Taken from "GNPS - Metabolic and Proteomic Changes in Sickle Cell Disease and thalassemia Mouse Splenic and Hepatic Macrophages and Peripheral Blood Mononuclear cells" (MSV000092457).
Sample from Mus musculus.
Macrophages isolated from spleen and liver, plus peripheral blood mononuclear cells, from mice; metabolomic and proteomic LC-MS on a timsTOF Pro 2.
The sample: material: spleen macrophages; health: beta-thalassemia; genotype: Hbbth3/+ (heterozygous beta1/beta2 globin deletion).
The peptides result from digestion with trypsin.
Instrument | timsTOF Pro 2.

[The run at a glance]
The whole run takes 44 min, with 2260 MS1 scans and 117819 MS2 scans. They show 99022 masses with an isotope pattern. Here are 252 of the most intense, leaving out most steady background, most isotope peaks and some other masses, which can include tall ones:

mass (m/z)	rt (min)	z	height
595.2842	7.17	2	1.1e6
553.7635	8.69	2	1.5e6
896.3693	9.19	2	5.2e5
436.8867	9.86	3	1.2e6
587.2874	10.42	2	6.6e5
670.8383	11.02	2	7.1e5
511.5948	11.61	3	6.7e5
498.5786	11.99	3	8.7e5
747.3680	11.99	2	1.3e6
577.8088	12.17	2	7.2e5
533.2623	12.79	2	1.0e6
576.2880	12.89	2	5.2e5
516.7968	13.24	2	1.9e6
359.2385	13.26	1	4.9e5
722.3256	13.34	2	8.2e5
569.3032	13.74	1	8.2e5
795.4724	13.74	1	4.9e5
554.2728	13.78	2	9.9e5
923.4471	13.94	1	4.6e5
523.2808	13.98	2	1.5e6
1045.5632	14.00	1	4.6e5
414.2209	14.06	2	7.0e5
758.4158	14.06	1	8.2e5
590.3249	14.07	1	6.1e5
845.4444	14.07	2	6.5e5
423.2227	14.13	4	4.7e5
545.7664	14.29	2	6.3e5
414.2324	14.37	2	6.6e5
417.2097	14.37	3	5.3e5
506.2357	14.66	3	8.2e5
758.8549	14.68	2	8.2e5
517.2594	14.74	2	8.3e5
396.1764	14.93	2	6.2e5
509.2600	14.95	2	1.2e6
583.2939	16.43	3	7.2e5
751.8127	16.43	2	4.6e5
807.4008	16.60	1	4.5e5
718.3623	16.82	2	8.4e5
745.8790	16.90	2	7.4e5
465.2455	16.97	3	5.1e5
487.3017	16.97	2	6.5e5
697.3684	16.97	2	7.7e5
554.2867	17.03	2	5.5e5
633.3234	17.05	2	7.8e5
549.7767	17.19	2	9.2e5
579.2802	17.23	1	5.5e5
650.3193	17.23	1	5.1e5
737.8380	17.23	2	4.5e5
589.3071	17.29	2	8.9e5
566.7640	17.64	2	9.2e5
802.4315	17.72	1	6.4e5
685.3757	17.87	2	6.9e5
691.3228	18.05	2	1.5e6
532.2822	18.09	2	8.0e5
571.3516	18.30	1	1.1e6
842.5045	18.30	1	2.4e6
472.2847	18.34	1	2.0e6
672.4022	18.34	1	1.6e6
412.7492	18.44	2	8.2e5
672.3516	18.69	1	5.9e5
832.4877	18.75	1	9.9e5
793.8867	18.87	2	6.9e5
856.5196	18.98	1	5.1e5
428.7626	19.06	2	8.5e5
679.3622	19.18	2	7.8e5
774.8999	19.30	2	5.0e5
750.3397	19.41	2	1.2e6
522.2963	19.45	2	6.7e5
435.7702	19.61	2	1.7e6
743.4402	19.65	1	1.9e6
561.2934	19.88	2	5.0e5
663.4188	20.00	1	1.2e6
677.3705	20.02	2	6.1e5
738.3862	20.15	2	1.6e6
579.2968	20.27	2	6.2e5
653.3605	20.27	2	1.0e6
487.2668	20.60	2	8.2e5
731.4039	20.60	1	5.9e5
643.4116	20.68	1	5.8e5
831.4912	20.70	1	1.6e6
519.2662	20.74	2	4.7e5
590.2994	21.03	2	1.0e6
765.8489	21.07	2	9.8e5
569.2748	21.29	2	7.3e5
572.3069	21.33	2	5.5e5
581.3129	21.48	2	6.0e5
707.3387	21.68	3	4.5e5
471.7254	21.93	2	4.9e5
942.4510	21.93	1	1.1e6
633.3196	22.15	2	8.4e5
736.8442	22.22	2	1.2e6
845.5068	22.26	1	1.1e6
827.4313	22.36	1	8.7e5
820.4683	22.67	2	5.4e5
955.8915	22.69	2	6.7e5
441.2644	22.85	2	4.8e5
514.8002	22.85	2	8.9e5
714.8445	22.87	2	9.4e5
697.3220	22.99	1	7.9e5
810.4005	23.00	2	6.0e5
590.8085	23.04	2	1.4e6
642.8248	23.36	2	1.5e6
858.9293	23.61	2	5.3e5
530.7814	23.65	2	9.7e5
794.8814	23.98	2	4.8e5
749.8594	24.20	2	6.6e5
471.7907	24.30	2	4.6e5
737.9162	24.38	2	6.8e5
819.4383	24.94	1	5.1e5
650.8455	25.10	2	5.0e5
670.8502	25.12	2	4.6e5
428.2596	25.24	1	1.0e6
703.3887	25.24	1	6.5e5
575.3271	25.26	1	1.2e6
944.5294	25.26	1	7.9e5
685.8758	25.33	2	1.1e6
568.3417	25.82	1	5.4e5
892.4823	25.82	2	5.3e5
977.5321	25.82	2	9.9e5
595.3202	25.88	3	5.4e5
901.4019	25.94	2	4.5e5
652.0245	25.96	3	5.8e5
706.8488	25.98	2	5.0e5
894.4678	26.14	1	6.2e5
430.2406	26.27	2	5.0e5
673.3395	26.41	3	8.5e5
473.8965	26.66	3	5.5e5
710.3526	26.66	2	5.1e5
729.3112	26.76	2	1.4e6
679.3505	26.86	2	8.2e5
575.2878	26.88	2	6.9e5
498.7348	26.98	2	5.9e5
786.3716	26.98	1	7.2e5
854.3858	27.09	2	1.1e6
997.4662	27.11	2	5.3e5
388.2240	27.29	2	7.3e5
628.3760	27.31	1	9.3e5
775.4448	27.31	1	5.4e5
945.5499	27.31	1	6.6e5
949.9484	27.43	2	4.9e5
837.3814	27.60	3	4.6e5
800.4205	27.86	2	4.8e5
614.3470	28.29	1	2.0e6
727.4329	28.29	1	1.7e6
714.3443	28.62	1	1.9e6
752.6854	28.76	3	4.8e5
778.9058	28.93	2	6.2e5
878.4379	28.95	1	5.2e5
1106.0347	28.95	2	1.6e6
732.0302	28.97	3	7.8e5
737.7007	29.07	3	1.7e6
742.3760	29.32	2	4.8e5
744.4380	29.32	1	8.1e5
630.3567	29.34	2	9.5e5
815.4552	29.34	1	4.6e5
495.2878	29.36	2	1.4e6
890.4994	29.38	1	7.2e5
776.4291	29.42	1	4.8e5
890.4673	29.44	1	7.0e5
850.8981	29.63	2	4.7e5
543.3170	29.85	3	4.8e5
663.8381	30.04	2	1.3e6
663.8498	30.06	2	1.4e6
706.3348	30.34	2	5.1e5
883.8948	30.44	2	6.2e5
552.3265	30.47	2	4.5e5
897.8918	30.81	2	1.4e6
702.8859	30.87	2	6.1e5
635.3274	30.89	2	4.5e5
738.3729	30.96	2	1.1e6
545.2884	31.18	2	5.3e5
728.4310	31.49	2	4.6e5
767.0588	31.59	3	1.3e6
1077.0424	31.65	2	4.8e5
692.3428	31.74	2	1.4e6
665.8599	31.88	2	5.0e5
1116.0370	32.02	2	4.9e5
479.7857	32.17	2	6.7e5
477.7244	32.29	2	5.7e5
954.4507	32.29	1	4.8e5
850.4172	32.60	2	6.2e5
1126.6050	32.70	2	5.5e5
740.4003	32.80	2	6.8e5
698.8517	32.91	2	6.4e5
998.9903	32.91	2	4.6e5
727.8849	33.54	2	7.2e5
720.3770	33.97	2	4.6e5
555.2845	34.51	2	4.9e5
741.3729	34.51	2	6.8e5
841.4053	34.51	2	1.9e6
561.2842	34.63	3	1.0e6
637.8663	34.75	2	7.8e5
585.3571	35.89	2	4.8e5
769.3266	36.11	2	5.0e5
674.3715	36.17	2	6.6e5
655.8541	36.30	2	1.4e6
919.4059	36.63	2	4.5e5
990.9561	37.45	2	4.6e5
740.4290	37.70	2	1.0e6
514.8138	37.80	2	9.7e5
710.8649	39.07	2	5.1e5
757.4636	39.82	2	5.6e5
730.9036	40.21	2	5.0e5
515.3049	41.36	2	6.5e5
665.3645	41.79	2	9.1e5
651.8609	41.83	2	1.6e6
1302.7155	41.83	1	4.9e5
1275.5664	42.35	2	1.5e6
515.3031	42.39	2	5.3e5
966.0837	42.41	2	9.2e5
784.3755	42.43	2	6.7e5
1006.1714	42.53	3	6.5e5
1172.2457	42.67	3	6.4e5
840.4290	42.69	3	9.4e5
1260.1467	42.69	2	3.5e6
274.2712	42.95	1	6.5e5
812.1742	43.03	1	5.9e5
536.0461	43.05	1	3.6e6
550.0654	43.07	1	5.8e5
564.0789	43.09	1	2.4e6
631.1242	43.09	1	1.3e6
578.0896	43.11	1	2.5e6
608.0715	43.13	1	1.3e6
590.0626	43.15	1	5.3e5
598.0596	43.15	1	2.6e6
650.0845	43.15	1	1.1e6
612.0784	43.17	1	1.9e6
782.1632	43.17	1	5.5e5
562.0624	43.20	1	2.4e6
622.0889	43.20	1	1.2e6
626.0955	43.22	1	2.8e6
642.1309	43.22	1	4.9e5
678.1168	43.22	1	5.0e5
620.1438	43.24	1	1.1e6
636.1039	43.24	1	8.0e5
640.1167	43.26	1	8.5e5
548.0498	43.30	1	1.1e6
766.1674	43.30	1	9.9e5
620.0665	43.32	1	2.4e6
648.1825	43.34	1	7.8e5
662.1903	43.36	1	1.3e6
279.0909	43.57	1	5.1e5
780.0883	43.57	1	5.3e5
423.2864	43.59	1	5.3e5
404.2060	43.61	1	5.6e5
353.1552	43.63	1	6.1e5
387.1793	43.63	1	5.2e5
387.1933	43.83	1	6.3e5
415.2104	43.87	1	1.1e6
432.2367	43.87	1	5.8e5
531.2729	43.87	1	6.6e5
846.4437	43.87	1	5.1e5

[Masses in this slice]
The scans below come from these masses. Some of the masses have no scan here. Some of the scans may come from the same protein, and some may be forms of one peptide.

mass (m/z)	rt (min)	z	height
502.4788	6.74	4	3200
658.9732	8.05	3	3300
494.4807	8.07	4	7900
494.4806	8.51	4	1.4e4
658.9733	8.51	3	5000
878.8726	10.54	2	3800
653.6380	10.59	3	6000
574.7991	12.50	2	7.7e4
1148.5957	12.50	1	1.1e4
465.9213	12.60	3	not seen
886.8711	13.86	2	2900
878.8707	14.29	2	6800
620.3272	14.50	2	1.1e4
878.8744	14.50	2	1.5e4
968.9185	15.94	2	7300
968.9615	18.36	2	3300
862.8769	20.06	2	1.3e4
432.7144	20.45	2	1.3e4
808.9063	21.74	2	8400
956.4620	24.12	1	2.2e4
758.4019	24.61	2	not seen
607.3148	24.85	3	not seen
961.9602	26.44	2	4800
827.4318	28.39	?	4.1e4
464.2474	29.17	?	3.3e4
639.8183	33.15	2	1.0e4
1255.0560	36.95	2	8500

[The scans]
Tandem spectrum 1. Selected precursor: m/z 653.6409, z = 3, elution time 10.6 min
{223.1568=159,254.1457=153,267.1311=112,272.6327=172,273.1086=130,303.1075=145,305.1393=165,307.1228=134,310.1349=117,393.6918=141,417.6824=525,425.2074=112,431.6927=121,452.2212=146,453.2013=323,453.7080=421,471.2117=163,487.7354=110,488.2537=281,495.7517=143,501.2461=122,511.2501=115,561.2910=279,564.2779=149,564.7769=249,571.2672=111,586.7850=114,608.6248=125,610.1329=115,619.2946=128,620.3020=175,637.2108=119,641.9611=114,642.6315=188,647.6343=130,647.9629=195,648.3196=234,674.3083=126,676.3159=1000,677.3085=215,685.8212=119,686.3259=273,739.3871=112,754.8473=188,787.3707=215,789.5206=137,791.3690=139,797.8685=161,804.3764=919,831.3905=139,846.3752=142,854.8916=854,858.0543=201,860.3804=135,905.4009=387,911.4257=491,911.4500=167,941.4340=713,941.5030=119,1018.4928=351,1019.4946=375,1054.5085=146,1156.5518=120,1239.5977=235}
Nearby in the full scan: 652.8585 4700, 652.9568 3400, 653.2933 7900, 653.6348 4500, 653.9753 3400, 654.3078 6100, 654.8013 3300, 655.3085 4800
Rank 1: HLNSHMNALHQGMQANR 0.99
From: Glucose-6-phosphate 1-dehydrogenase X (G6pdx, Q00612)
Fragment assignments: 488.25 is y4, 619.29 is y5, 676.32 is y6, 804.38 is y7, 941.43 is y8, 1054.51 is y9, 1239.60 is y11, 620.30 is y11++, 685.82 is y12++, 797.87 is y14++, 854.89 is y15++, 911.43 is y16++, 452.22 is b4, 417.68 is b7++, 905.40 is b8, 453.20 is b8++, 1018.49 is b9, 677.31 is y12-NH3++, 846.38 is y15-NH3++, 571.27 is b5-H2O, 791.37 is b14-H2O++, 223.16 is a2, 647.63 is precursor-H2O+++, 647.96 is precursor-NH3+++, 1019.49 is b9 13C

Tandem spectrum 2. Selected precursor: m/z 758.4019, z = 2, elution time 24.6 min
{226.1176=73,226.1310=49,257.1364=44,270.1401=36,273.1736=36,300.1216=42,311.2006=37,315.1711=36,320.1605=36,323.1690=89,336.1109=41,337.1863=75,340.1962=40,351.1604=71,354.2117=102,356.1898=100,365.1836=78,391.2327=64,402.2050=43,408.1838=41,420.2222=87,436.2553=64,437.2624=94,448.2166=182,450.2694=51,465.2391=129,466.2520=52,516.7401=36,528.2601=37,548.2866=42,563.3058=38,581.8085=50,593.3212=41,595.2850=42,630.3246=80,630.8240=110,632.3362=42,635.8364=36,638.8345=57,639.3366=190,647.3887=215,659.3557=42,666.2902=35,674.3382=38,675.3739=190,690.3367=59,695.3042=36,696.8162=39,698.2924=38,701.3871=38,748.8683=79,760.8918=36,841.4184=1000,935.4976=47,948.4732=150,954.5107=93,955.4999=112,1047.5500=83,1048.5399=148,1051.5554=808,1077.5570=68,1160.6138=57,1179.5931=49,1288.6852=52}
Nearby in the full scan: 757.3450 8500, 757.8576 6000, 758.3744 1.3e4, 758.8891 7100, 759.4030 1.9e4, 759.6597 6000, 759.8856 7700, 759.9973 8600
Rank 1: [-18.0106]-EKPQPIPYVYGSR 0.70 or other 0.30
From: Glucose-6-phosphate 1-dehydrogenase X (G6pdx, Q00612), if the peptide is right
Fragment assignments: 841.42 is y7, 954.51 is y8, 1051.56 is y9, 1179.59 is y10, 638.83 is y11++, 337.19 is b3, 465.24 is b4, 675.37 is b6, 935.50 is b8, 581.81 is y10-NH3++, 630.32 is y11-NH3++, 320.16 is b3-NH3, 448.22 is b4-NH3, 647.39 is a6, 226.12 is internal PQ, 323.17 is internal PQP, 354.21 is internal KPQ, 436.26 is internal PQPI, 630.82 is y11-NH3++ 13C

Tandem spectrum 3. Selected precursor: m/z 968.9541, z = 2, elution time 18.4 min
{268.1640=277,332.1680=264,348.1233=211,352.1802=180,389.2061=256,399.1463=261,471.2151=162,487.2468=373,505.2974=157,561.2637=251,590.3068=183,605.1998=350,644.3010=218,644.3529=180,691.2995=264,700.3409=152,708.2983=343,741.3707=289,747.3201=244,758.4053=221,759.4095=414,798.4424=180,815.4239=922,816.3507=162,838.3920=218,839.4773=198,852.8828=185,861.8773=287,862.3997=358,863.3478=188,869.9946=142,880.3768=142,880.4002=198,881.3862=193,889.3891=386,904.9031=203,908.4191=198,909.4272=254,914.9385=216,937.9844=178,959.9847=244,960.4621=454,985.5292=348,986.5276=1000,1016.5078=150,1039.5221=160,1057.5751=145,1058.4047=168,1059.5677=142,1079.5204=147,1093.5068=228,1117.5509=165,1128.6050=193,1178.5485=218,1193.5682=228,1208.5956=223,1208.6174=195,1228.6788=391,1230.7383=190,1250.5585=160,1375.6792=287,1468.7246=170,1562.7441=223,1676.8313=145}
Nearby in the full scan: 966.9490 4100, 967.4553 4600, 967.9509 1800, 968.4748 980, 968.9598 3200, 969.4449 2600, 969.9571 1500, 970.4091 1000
Rank 1: TLPC[+57.0215]EETVVAPSEPHDR 0.60 or other 0.40
From: 1-phosphatidylinositol 4,5-bisphosphate phosphodiesterase beta-2 (Plcb2, A3KGF7), if the peptide is right
Fragment assignments: 908.42 is y8, 861.88 is y15++, 852.88 is y15-H2O++, 909.43 is y16-H2O++, 960.46 is precursor-NH3++

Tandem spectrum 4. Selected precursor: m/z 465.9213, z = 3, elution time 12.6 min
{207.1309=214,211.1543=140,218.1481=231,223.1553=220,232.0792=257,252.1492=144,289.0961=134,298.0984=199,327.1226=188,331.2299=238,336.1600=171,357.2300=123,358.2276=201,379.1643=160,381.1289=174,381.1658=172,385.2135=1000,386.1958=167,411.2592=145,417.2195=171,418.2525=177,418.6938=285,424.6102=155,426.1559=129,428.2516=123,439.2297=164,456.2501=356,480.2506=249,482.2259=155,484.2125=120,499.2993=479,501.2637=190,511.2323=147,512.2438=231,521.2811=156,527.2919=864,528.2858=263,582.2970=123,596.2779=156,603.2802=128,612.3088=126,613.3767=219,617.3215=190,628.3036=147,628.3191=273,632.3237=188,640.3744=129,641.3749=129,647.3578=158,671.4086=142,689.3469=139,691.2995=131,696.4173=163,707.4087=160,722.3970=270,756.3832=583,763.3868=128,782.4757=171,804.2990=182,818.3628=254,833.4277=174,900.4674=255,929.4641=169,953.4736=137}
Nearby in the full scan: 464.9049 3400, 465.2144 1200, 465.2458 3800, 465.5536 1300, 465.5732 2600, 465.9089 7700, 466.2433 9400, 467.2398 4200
Rank 1: RVEAALGAC[+57.0215]HLAK 0.99
From: 1-phosphatidylinositol 4,5-bisphosphate phosphodiesterase beta-2 (Plcb2, A3KGF7)
Fragment assignments: 218.15 is y2, 331.23 is y3, 628.32 is y5, 756.38 is y7, 385.21 is b3, 456.25 is b4, 527.29 is b5, 640.37 is b6, 439.23 is b4-NH3, 357.23 is a3, 289.10 is internal GAC[+57.0215]

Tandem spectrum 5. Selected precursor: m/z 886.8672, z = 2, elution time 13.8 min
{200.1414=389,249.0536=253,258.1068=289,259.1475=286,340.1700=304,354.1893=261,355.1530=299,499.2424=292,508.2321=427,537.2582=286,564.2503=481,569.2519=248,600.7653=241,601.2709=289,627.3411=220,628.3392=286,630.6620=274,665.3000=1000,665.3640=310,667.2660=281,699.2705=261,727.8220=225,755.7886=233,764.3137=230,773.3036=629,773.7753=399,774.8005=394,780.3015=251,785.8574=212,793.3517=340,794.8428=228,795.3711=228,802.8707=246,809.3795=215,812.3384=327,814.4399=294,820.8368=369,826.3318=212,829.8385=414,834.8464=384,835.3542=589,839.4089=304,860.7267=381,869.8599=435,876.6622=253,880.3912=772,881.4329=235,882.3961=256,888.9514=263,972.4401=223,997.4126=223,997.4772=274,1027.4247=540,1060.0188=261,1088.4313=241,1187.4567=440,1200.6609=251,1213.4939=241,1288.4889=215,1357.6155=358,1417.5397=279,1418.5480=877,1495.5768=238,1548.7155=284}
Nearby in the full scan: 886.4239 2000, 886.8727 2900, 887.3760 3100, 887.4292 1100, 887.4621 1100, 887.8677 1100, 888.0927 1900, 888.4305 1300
Rank 1: NIQETC[+57.0215]M[+15.9949]SQTGW[+31.9898]NR 0.85 or other 0.15
From: Glucose-6-phosphate 1-dehydrogenase X (G6pdx, Q00612)
Fragment assignments: 564.25 is y4, 665.30 is y5, 793.35 is y6, 880.39 is y7, 1027.42 is y8, 1187.46 is y9, 1288.49 is y10, 1417.54 is y11, 773.30 is y12++, 829.84 is y13++, 764.31 is y12-H2O++, 820.84 is y13-H2O++, 569.25 is b5-NH3, 200.14 is a2

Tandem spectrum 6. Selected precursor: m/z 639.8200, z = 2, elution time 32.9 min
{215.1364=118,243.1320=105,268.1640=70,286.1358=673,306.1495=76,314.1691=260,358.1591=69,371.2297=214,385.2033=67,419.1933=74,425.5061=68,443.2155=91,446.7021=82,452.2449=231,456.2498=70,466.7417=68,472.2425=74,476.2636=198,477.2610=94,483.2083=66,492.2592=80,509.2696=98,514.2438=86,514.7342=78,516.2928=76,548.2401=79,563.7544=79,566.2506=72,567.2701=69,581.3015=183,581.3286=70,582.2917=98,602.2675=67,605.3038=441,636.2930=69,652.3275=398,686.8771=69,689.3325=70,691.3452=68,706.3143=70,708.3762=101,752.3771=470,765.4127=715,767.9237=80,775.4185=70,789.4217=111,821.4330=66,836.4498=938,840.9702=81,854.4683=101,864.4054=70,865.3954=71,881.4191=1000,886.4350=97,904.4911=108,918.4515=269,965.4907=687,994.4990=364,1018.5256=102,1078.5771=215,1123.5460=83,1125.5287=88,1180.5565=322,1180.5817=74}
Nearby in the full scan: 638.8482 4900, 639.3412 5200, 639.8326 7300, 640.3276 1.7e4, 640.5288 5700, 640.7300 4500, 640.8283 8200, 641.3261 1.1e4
Rank 1: EAIEAIAESAFK 0.90
From: 1-phosphatidylinositol 4,5-bisphosphate phosphodiesterase beta-2 (Plcb2, A3KGF7)
Fragment assignments: 452.24 is y4, 581.30 is y5, 652.33 is y6, 765.41 is y7, 836.45 is y8, 965.49 is y9, 1078.58 is y10, 314.17 is b3, 443.22 is b4, 514.24 is b5

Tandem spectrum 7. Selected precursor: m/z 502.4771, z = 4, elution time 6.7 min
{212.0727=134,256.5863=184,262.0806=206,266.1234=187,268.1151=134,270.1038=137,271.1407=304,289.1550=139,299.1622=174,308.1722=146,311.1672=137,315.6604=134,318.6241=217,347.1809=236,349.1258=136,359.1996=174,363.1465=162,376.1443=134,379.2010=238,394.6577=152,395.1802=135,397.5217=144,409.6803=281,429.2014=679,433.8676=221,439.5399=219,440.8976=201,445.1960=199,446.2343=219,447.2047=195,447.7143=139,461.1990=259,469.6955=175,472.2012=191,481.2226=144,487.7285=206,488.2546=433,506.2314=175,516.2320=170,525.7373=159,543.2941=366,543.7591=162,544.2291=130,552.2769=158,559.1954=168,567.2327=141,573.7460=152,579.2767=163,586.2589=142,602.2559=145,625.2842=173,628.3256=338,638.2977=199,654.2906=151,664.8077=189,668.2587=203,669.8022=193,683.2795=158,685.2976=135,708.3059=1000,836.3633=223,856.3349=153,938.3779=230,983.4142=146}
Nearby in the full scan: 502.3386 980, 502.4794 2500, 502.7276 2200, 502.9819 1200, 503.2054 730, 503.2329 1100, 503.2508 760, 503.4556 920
Rank 1: HLNSHM[+15.9949]NALHQGM[+31.9898]QANR 0.35 or other 0.65
From: Glucose-6-phosphate 1-dehydrogenase X (G6pdx, Q00612), if the peptide is right
Fragment assignments: 289.16 is y2, 488.25 is y4, 708.31 is y6, 836.36 is y7, 543.76 is y9++, 579.28 is y10++, 586.26 is y15+++, 461.20 is b8++, 433.87 is b11+++, 347.18 is b3-H2O, 669.80 is b12-H2O++

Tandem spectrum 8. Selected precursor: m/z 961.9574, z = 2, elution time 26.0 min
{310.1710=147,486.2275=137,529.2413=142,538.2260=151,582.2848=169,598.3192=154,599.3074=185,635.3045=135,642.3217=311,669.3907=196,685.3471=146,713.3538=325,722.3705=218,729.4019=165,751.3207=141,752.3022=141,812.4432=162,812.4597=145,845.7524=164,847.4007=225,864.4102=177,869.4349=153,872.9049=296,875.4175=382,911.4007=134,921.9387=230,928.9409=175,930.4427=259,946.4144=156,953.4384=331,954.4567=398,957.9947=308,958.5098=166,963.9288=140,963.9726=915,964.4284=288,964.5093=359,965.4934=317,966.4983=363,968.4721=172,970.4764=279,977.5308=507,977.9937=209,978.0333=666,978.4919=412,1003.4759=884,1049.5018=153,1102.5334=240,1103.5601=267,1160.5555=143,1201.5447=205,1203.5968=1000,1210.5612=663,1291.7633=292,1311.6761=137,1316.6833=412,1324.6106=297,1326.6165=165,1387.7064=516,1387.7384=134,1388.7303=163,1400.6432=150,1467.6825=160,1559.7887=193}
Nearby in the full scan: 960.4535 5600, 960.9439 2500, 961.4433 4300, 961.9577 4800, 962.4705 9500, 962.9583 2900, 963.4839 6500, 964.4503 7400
Rank 1: GKNDAINPEDFPESVYK 0.90
From: 1-phosphatidylinositol 4,5-bisphosphate phosphodiesterase beta-2 (Plcb2, A3KGF7)
Fragment assignments: 310.17 is y2, 722.37 is y6, 869.43 is y7, 1210.56 is y10, 1324.61 is y11, 486.23 is b5, 599.31 is b6, 713.35 is b7, 1201.54 is b11, 582.28 is b6-NH3, 953.44 is precursor-NH3++

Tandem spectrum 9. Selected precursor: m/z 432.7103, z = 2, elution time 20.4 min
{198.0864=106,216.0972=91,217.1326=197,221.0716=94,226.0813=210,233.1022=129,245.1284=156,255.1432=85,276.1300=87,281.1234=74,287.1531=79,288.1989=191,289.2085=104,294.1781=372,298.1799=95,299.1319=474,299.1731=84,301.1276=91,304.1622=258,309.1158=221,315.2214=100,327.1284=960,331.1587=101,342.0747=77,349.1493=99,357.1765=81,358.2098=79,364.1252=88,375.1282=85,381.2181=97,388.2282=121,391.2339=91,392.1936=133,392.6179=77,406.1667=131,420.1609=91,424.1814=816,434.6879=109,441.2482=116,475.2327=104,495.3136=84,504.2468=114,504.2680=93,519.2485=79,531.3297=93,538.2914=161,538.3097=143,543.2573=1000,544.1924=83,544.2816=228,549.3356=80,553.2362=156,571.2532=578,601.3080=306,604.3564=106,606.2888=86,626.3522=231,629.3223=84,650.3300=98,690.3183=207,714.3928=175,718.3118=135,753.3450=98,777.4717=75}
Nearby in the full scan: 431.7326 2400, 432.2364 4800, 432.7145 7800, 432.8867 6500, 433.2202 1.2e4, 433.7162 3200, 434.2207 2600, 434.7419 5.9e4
Rank 1: QSE[-18.0106]PFFK 0.70 or QS[-18.0106]EPFFK 0.10 or other 0.20
The doubt is over which residue is modified.
From: Glucose-6-phosphate 1-dehydrogenase X (G6pdx, Q00612) (or a close relative), if the peptide is right
Fragment assignments (top candidate): 294.18 is y2, 441.25 is y3, 538.31 is y4, 216.10 is b2, 327.13 is b3, 424.18 is b4, 571.25 is b5, 718.31 is b6, 198.09 is b2-H2O, 309.12 is b3-H2O, 406.17 is b4-H2O, 553.24 is b5-H2O, 299.13 is a3, 543.26 is a5, 690.32 is a6, 392.19 is internal PFF

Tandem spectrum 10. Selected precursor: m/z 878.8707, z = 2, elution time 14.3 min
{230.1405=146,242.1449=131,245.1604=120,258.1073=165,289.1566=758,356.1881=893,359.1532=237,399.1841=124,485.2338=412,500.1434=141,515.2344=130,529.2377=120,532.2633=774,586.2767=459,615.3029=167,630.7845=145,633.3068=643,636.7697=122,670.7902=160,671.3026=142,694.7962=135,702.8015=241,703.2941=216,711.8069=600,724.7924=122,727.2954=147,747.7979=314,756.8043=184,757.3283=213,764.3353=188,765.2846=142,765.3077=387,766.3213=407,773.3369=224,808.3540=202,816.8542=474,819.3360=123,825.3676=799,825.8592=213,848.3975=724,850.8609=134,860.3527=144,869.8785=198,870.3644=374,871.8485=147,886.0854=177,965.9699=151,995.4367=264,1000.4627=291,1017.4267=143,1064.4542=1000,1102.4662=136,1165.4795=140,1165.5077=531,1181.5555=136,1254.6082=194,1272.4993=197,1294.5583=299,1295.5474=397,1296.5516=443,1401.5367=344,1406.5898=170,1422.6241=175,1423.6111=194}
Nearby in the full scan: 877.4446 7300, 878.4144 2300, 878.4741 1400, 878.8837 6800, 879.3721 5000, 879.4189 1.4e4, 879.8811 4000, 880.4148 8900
Relative to scan 5, the neutral mass is about 15.99 Da lighter. Moved by the same mass, divided by the ion's charge: that scan's y10 to 1272.50, y11 to 1401.54, y12++ to 765.31.
Rank 1: NIQETC[+57.0215]M[+31.9898]SQTGWNR 0.90
From: Glucose-6-phosphate 1-dehydrogenase X (G6pdx, Q00612)
Fragment assignments: 289.16 is y2, 532.26 is y4, 633.31 is y5, 848.40 is y7, 1272.50 is y10, 636.77 is y10++, 1401.54 is y11, 765.31 is y12++, 356.19 is b3, 485.23 is b4, 586.28 is b5, 515.23 is y4-NH3, 615.30 is y5-H2O, 756.80 is y12-NH3++, 869.88 is precursor-H2O++, 870.36 is precursor-NH3++, 359.15 is internal QET

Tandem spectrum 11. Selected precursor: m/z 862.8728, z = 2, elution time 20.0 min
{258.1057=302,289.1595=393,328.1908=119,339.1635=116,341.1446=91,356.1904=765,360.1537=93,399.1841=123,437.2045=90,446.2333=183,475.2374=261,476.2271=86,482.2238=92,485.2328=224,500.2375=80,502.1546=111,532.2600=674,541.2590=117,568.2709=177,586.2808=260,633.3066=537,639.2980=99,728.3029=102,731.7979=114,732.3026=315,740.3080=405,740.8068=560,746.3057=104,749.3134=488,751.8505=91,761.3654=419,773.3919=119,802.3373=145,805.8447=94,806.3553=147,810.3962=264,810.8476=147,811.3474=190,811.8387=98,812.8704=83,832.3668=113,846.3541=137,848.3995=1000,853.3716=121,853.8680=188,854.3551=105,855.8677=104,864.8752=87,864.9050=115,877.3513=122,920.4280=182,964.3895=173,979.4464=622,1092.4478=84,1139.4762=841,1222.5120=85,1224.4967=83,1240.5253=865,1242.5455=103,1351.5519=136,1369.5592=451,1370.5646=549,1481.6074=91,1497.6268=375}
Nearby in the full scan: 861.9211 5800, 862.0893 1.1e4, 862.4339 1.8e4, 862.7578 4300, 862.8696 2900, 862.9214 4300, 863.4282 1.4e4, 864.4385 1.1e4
Compared with scan 10, the neutral mass is about 32.00 Da lighter. The peaks in common include scan 10's b3, b4, b5, y2, y4, y5 and y7. Shifted by that mass, divided by the ion's charge: scan 10's y10 to 1240.53, y11 to 1369.56, y12++ to 749.31.
Rank 1: NIQETC[+57.0215]MSQTGWNR 0.99
From: Glucose-6-phosphate 1-dehydrogenase X (G6pdx, Q00612)
Fragment assignments: 289.16 is y2, 475.24 is y3, 532.26 is y4, 633.31 is y5, 761.37 is y6, 848.40 is y7, 979.45 is y8, 1139.48 is y9, 1240.53 is y10, 1369.56 is y11, 1497.63 is y12, 749.31 is y12++, 805.84 is y13++, 356.19 is b3, 485.23 is b4, 586.28 is b5, 746.31 is b6, 877.35 is b7, 964.39 is b8, 1092.45 is b9, 1222.51 is y10-H2O, 1351.55 is y11-H2O, 740.31 is y12-H2O++, 740.81 is y12-NH3++, 339.16 is b3-NH3, 568.27 is b5-H2O, 728.30 is b6-H2O, 853.87 is precursor-H2O++, 854.36 is precursor-NH3++, 258.11 is internal QE, 1370.56 is y11 13C

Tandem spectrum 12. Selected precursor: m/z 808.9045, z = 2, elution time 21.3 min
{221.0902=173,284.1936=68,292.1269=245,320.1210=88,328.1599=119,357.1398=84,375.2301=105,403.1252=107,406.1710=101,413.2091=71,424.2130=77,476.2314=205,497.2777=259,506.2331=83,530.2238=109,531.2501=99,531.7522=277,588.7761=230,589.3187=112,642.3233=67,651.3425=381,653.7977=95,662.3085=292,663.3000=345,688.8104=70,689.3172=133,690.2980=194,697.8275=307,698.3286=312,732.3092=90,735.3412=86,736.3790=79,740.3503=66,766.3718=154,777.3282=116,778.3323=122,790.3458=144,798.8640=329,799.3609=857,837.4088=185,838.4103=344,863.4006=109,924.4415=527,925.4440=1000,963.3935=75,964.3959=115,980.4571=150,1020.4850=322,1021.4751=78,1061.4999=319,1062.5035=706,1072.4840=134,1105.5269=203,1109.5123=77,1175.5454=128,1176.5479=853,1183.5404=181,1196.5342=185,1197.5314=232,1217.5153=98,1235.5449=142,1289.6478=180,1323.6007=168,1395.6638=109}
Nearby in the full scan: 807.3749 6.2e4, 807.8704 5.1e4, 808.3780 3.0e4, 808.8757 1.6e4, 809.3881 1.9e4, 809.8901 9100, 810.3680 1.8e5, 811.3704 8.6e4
Rank 1: GAAQLAELQTQAAGC[+57.0215]K 0.90
From: 1-phosphatidylinositol 4,5-bisphosphate phosphodiesterase beta-2 (Plcb2, A3KGF7)
Fragment assignments: 506.23 is y5, 735.34 is y7, 863.40 is y8, 1105.53 is y10, 1176.55 is y11, 588.78 is y11++, 1289.65 is y12, 328.16 is b4, 424.21 is b5-NH3
Probably mixed in: GYAFNHSADFETVR [z=2] - 221.09 is b2, 292.13 is b3, 375.23 is y3, 651.34 is y5, 690.30 is b6, 766.37 is y6, 777.33 is b7, 837.41 is y7, 924.44 is y8, 963.39 is b9, 1061.50 is y9, 1175.55 is y10

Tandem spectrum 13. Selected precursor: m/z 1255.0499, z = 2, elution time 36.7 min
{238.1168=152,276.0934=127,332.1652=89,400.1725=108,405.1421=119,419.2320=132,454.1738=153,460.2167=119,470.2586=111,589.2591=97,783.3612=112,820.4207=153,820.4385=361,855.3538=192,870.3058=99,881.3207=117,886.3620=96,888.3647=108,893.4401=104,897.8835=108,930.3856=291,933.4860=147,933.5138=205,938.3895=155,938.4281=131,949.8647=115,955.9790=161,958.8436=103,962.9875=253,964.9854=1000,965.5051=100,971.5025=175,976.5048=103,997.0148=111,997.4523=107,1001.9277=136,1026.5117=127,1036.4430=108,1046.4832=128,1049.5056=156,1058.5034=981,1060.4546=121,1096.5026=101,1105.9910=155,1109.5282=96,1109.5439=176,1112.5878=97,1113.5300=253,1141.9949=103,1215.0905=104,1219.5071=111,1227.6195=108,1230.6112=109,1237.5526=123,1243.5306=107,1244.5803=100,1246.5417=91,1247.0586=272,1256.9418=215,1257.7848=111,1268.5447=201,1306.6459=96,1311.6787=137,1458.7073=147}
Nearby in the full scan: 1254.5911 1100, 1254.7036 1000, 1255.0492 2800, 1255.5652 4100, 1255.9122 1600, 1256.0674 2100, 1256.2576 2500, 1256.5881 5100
Rank 1: not identified

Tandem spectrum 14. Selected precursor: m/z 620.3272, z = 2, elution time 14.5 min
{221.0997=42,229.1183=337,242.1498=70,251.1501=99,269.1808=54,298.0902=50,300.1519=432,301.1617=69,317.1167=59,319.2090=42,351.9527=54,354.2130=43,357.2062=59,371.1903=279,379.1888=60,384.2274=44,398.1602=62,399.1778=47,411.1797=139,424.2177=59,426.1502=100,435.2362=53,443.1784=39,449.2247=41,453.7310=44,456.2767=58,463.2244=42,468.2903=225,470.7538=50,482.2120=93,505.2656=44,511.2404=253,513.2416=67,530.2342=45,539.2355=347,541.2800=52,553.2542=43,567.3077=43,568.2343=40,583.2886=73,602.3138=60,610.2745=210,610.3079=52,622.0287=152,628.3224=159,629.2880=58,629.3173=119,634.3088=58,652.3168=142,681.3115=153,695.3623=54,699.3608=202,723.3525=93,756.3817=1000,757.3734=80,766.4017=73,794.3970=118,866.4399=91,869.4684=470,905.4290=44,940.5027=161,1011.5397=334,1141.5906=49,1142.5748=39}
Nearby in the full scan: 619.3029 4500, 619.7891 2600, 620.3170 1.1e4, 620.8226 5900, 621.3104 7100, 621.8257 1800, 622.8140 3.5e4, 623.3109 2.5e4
Relative to scan 4, the neutral mass is about 156.10 Da lighter. Recurring here: that scan's y5 and y7. Shifted by that mass: scan 4's b3 to 229.12 (b2 here), b4 to 300.15 (b3 here), b5 to 371.19 (b4 here).
Rank 1: VEAALGAC[+57.0215]HLAK 0.99
From: 1-phosphatidylinositol 4,5-bisphosphate phosphodiesterase beta-2 (Plcb2, A3KGF7)
Fragment assignments: 468.29 is y4, 628.32 is y5, 699.36 is y6, 756.38 is y7, 869.47 is y8, 435.24 is y8++, 940.50 is y9, 470.75 is y9++, 1011.54 is y10, 229.12 is b2, 300.15 is b3, 371.19 is b4, 242.15 is internal ALG, 251.15 is internal HL, 411.18 is internal C[+57.0215]HL

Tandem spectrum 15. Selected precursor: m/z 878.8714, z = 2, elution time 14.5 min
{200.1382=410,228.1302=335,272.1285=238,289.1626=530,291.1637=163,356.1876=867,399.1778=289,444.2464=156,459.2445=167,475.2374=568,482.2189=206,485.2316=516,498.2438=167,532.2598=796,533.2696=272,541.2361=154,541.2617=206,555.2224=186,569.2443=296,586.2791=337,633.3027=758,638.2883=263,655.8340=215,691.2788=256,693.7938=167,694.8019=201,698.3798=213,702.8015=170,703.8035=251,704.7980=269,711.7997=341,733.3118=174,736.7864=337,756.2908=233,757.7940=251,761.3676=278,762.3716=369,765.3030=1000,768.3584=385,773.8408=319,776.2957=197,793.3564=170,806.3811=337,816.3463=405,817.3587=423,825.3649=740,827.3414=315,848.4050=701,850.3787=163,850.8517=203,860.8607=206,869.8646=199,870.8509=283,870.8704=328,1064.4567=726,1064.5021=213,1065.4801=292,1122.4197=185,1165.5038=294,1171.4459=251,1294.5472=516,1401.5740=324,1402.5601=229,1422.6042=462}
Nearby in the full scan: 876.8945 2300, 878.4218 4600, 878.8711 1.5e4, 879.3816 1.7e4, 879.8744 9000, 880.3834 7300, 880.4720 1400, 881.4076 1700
The same precursor as scan 10 and at about the same time. The peaks in common include that scan's b3, b4, b5, y2, y4, y5, y7 and y12++.
Rank 1: NIQETC[+57.0215]M[+31.9898]SQTGWNR 0.90
From: Glucose-6-phosphate 1-dehydrogenase X (G6pdx, Q00612)
Fragment assignments: 289.16 is y2, 475.24 is y3, 532.26 is y4, 633.30 is y5, 761.37 is y6, 848.41 is y7, 1171.45 is y9, 1401.57 is y11, 765.30 is y12++, 228.13 is b2, 356.19 is b3, 485.23 is b4, 586.28 is b5, 272.13 is y2-NH3, 756.29 is y12-H2O++, 569.24 is b5-NH3, 200.14 is a2, 869.86 is precursor-H2O++

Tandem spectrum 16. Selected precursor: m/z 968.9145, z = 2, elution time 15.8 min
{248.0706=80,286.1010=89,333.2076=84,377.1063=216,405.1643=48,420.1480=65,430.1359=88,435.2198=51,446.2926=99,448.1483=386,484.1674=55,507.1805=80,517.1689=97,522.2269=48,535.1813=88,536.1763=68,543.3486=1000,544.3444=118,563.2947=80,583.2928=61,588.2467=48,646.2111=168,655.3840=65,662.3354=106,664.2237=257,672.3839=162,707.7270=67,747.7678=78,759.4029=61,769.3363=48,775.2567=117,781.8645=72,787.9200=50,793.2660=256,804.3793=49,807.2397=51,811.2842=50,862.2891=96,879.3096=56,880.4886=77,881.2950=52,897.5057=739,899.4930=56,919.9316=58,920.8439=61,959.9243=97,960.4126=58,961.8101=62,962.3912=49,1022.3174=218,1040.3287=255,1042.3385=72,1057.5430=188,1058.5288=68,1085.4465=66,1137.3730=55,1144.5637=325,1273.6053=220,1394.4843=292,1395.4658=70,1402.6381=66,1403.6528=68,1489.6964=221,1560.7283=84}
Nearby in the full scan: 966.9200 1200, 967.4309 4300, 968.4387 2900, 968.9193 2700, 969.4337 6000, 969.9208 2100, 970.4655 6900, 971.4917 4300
Rank 1: SC[+57.0215]EASEESC[+57.0215]PQEPLVSK 0.99
From: 1-phosphatidylinositol 4,5-bisphosphate phosphodiesterase beta-2 (Plcb2, A3KGF7)
Fragment assignments: 333.21 is y3, 446.29 is y4, 543.35 is y5, 672.38 is y6, 897.51 is y8, 1057.54 is y9, 1144.56 is y10, 1273.61 is y11, 1402.64 is y12, 1489.70 is y13, 1560.73 is y14, 248.07 is b2, 377.11 is b3, 448.15 is b4, 535.18 is b5, 664.22 is b6, 793.27 is b7, 1040.33 is b9, 1137.37 is b10, 1394.48 is b12, 880.49 is y8-NH3, 430.14 is b4-H2O, 517.17 is b5-H2O, 646.21 is b6-H2O, 775.26 is b7-H2O, 862.29 is b8-H2O, 1022.32 is b9-H2O, 959.92 is precursor-H2O++, 960.41 is precursor-NH3++, 1403.65 is y12 13C

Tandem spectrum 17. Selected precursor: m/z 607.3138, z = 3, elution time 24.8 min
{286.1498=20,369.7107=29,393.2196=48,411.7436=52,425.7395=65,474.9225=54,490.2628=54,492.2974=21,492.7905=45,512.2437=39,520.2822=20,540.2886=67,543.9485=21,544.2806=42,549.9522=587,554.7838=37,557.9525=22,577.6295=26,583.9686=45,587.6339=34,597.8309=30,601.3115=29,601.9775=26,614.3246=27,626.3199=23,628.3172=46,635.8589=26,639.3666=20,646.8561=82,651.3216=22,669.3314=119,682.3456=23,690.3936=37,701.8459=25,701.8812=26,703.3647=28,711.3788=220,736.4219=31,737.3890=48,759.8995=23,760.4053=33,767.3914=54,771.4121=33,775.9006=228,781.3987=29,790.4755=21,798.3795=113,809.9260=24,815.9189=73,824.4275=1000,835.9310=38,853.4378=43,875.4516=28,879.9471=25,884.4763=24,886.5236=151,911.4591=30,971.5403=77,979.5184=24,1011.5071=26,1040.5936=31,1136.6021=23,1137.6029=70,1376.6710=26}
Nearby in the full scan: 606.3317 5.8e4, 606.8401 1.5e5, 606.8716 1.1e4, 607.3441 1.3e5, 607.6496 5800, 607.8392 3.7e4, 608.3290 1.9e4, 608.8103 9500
Rank 1: ATPEERPKLEEFFAR 0.99
From: Glucose-6-phosphate 1-dehydrogenase X (G6pdx, Q00612)
Fragment assignments: 393.22 is y3, 540.29 is y4, 669.33 is y5, 798.38 is y6, 911.46 is y7, 520.28 is y8++, 1136.60 is y9, 646.86 is y10++, 711.38 is y11++, 775.90 is y12++, 824.43 is y13++, 549.95 is y13+++, 651.32 is y5-H2O, 767.39 is y12-NH3++, 815.92 is y13-NH3++, 601.31 is precursor-H2O+++, 286.15 is internal ER, 512.24 is internal PEER, 737.39 is internal PEERPK

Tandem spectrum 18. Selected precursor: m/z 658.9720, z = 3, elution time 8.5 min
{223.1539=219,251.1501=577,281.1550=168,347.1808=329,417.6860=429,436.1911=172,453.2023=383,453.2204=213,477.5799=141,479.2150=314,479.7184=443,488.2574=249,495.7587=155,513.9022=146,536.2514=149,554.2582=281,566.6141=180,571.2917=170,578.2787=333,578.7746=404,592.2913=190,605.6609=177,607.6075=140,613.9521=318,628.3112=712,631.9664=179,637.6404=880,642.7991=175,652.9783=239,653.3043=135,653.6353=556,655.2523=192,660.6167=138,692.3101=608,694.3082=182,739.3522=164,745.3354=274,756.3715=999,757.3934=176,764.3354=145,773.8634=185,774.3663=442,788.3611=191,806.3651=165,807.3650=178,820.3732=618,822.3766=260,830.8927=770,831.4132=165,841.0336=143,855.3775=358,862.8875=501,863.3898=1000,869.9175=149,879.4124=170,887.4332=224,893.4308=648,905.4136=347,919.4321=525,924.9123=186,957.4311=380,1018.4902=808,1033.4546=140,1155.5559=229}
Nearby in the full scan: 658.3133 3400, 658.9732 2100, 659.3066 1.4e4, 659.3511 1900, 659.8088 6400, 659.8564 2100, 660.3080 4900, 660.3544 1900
Compared with scan 1, the neutral mass is about 15.99 Da heavier. The peaks in common include scan 1's b7++, b8, b8++, b9 and y4. Shifted by that mass, divided by the ion's charge: that scan's y6 to 692.31, y7 to 820.37, y8 to 957.43, y11++ to 628.31, y15++ to 862.89.
Rank 1: HLNSHMNALHQGM[+15.9949]QANR 0.99
From: Glucose-6-phosphate 1-dehydrogenase X (G6pdx, Q00612)
Fragment assignments: 488.26 is y4, 692.31 is y6, 820.37 is y7, 957.43 is y8, 479.22 is y8++, 628.31 is y11++, 862.89 is y15++, 919.43 is y16++, 251.15 is b2, 417.69 is b7++, 905.41 is b8, 453.20 is b8++, 1018.49 is b9, 1155.56 is b10, 578.28 is b10++, 571.29 is y5-CH4SO, 756.37 is y7-CH4SO, 893.43 is y8-CH4SO, 830.89 is y15-CH4SO++, 887.43 is y16-CH4SO++, 347.18 is b3-H2O, 223.15 is a2, 637.64 is precursor-CH4SO+++, 652.98 is precursor-H2O+++, 653.30 is precursor-NH3+++, 863.39 is y15++ 13C

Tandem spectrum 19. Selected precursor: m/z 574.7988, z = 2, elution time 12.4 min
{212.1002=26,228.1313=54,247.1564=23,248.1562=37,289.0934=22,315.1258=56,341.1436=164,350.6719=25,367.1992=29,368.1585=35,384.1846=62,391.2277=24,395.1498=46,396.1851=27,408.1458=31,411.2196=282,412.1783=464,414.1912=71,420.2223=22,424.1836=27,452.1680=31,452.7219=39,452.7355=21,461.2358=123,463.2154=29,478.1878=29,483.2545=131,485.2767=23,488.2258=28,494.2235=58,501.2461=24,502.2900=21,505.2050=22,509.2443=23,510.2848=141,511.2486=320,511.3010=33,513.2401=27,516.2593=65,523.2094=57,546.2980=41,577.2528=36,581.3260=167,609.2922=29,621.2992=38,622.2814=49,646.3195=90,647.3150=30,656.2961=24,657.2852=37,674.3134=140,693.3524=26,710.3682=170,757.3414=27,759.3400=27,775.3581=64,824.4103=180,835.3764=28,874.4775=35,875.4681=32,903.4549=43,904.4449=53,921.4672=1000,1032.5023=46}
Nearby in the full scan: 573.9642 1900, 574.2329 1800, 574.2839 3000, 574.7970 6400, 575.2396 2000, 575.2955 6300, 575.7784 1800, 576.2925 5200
Rank 1: VQPNEAVYTK 0.99
From: Glucose-6-phosphate 1-dehydrogenase X (G6pdx, Q00612)
Fragment assignments: 248.16 is y2, 411.22 is y3, 510.28 is y4, 581.33 is y5, 710.37 is y6, 824.41 is y7, 921.47 is y8, 461.24 is y8++, 228.13 is b2, 693.35 is y6-NH3, 903.45 is y8-H2O, 904.44 is y8-NH3, 452.72 is y8-NH3++, 1032.50 is y9-NH3, 516.26 is y9-H2O++, 621.30 is b6-H2O, 622.28 is b6-NH3, 212.10 is internal PN, 315.13 is internal NEA, 341.14 is internal PNE, 412.18 is internal PNEA, 463.22 is internal EAVY, 511.25 is internal PNEAV, 674.31 is internal PNEAVY

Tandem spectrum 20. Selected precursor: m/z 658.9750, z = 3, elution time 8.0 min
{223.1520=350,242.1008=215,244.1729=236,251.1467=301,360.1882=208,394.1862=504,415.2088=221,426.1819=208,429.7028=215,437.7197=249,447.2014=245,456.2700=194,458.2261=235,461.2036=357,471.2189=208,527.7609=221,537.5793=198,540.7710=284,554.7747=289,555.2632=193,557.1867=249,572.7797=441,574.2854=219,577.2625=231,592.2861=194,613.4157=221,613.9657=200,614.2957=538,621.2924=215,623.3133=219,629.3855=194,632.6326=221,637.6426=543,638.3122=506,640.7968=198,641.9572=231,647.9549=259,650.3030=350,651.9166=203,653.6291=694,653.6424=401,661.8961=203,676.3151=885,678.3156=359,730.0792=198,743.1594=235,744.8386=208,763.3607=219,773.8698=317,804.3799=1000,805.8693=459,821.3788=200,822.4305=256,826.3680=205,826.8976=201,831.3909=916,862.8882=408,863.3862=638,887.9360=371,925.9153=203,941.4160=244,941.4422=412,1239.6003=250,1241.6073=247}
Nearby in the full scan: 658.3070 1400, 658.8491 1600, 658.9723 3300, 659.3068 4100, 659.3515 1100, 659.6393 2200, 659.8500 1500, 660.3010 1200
Against scan 1, this peptide measures about 16.00 Da heavier. The peaks in common include that scan's y6, y7, y8 and y11. Moved by the same mass, divided by the ion's charge: that scan's b8++ to 461.20, y14++ to 805.87, y15++ to 862.89.
Rank 1: HLNSHM[+15.9949]NALHQGMQANR 0.90
From: Glucose-6-phosphate 1-dehydrogenase X (G6pdx, Q00612)
Fragment assignments: 676.32 is y6, 804.38 is y7, 941.44 is y8, 471.22 is y8++, 527.76 is y9++, 1239.60 is y11, 805.87 is y14++, 537.58 is y14+++, 862.89 is y15++, 251.15 is b2, 461.20 is b8++, 650.30 is b11++, 394.19 is y7-NH3++, 554.77 is y10-NH3++, 773.87 is y14-CH4SO++, 577.26 is b10-H2O++, 223.15 is a2, 637.64 is precursor-CH4SO+++, 863.39 is y15++ 13C

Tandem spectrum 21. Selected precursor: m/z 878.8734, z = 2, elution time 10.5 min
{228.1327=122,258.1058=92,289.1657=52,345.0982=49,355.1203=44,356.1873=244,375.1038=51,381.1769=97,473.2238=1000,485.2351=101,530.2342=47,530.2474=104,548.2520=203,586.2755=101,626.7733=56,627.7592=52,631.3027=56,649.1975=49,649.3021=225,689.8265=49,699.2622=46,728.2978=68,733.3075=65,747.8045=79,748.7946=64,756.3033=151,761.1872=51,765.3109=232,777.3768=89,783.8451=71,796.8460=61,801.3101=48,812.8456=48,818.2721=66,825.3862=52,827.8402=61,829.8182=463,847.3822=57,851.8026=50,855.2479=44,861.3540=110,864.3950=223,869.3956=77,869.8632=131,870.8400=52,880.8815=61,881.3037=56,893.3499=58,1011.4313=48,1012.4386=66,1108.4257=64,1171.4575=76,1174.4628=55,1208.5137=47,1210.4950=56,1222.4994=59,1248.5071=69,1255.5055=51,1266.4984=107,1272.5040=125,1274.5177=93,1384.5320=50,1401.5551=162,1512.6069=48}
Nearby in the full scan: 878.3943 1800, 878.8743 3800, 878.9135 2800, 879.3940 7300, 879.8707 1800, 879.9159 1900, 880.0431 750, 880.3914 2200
Compared with scan 5, the neutral mass is about 15.99 Da lighter. Shifted by that mass: that scan's y4 to 548.25, y5 to 649.30, y6 to 777.38, y7 to 864.40, y8 to 1011.43.
Rank 1: NIQETC[+57.0215]M[+15.9949]SQTGW[+15.9949]NR 0.85 or other 0.15
From: Glucose-6-phosphate 1-dehydrogenase X (G6pdx, Q00612)
Fragment assignments: 289.17 is y2, 548.25 is y4, 649.30 is y5, 777.38 is y6, 864.40 is y7, 1011.43 is y8, 1171.46 is y9, 1272.50 is y10, 1401.56 is y11, 765.31 is y12++, 228.13 is b2, 356.19 is b3, 485.24 is b4, 586.28 is b5, 893.35 is b7, 1108.43 is b9, 1266.50 is b11, 473.22 is y3-H2O, 530.25 is y4-H2O, 631.30 is y5-H2O, 847.38 is y7-NH3, 1208.51 is y10-CH4SO, 1255.51 is y10-NH3, 627.76 is y10-H2O++, 1384.53 is y11-NH3, 1512.61 is y12-NH3, 733.31 is y12-CH4SO++, 756.30 is y12-H2O++, 812.85 is y13-H2O++, 728.30 is b6-H2O, 1248.51 is b11-H2O, 869.86 is precursor-H2O++, 258.11 is internal QE

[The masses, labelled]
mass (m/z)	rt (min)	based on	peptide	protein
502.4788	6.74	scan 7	HLNSHM[+15.9949]NALHQGM[+31.9898]QANR (only a guess)	G6pdx, if the peptide is right
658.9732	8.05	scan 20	HLNSHM[+15.9949]NALHQGMQANR	G6pdx
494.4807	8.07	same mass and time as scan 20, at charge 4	HLNSHM[+15.9949]NALHQGMQANR	G6pdx
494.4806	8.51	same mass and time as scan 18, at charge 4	HLNSHMNALHQGM[+15.9949]QANR	G6pdx
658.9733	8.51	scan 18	HLNSHMNALHQGM[+15.9949]QANR	G6pdx
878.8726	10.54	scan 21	NIQETC[+57.0215]M[+15.9949]SQTGW[+15.9949]NR	G6pdx
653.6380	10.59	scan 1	HLNSHMNALHQGMQANR	G6pdx
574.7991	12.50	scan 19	VQPNEAVYTK	G6pdx
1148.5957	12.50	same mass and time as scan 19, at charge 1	VQPNEAVYTK	G6pdx
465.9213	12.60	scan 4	RVEAALGAC[+57.0215]HLAK	Plcb2
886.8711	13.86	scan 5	NIQETC[+57.0215]M[+15.9949]SQTGW[+31.9898]NR	G6pdx
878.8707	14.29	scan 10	NIQETC[+57.0215]M[+31.9898]SQTGWNR	G6pdx
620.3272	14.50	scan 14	VEAALGAC[+57.0215]HLAK	Plcb2
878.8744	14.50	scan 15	NIQETC[+57.0215]M[+31.9898]SQTGWNR	G6pdx
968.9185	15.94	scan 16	SC[+57.0215]EASEESC[+57.0215]PQEPLVSK	Plcb2
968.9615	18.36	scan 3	TLPC[+57.0215]EETVVAPSEPHDR (uncertain)	Plcb2, if the peptide is right
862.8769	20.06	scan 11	NIQETC[+57.0215]MSQTGWNR	G6pdx
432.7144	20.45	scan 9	QSE[-18.0106]PFFK (uncertain)	G6pdx (or a close relative), if the peptide is right
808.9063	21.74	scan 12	GAAQLAELQTQAAGC[+57.0215]K	Plcb2
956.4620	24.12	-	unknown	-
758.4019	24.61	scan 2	[-18.0106]-EKPQPIPYVYGSR (uncertain)	G6pdx, if the peptide is right
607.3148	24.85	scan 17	ATPEERPKLEEFFAR	G6pdx
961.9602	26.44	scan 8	GKNDAINPEDFPESVYK	Plcb2
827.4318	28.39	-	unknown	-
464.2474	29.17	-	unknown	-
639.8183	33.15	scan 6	EAIEAIAESAFK	Plcb2
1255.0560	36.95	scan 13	unknown	-

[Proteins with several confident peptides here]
- Scans 1, 5, 10, 11, 15, 17, 18, 19, 20 and 21: 4 peptides of Glucose-6-phosphate 1-dehydrogenase X (G6pdx, Q00612). These scans cover residues 90-104, 120-136, 153-166 and 394-403 of its 515 residues. Scans 2, 7 and 9 may belong here too.
- Scans 4, 6, 8, 12, 14 and 16: 6 peptides of 1-phosphatidylinositol 4,5-bisphosphate phosphodiesterase beta-2 (Plcb2, A3KGF7). These scans cover residues 180-209, 386-397, 928-943 and 1157-1173 of its 1181 residues. Scan 3 may belong here too.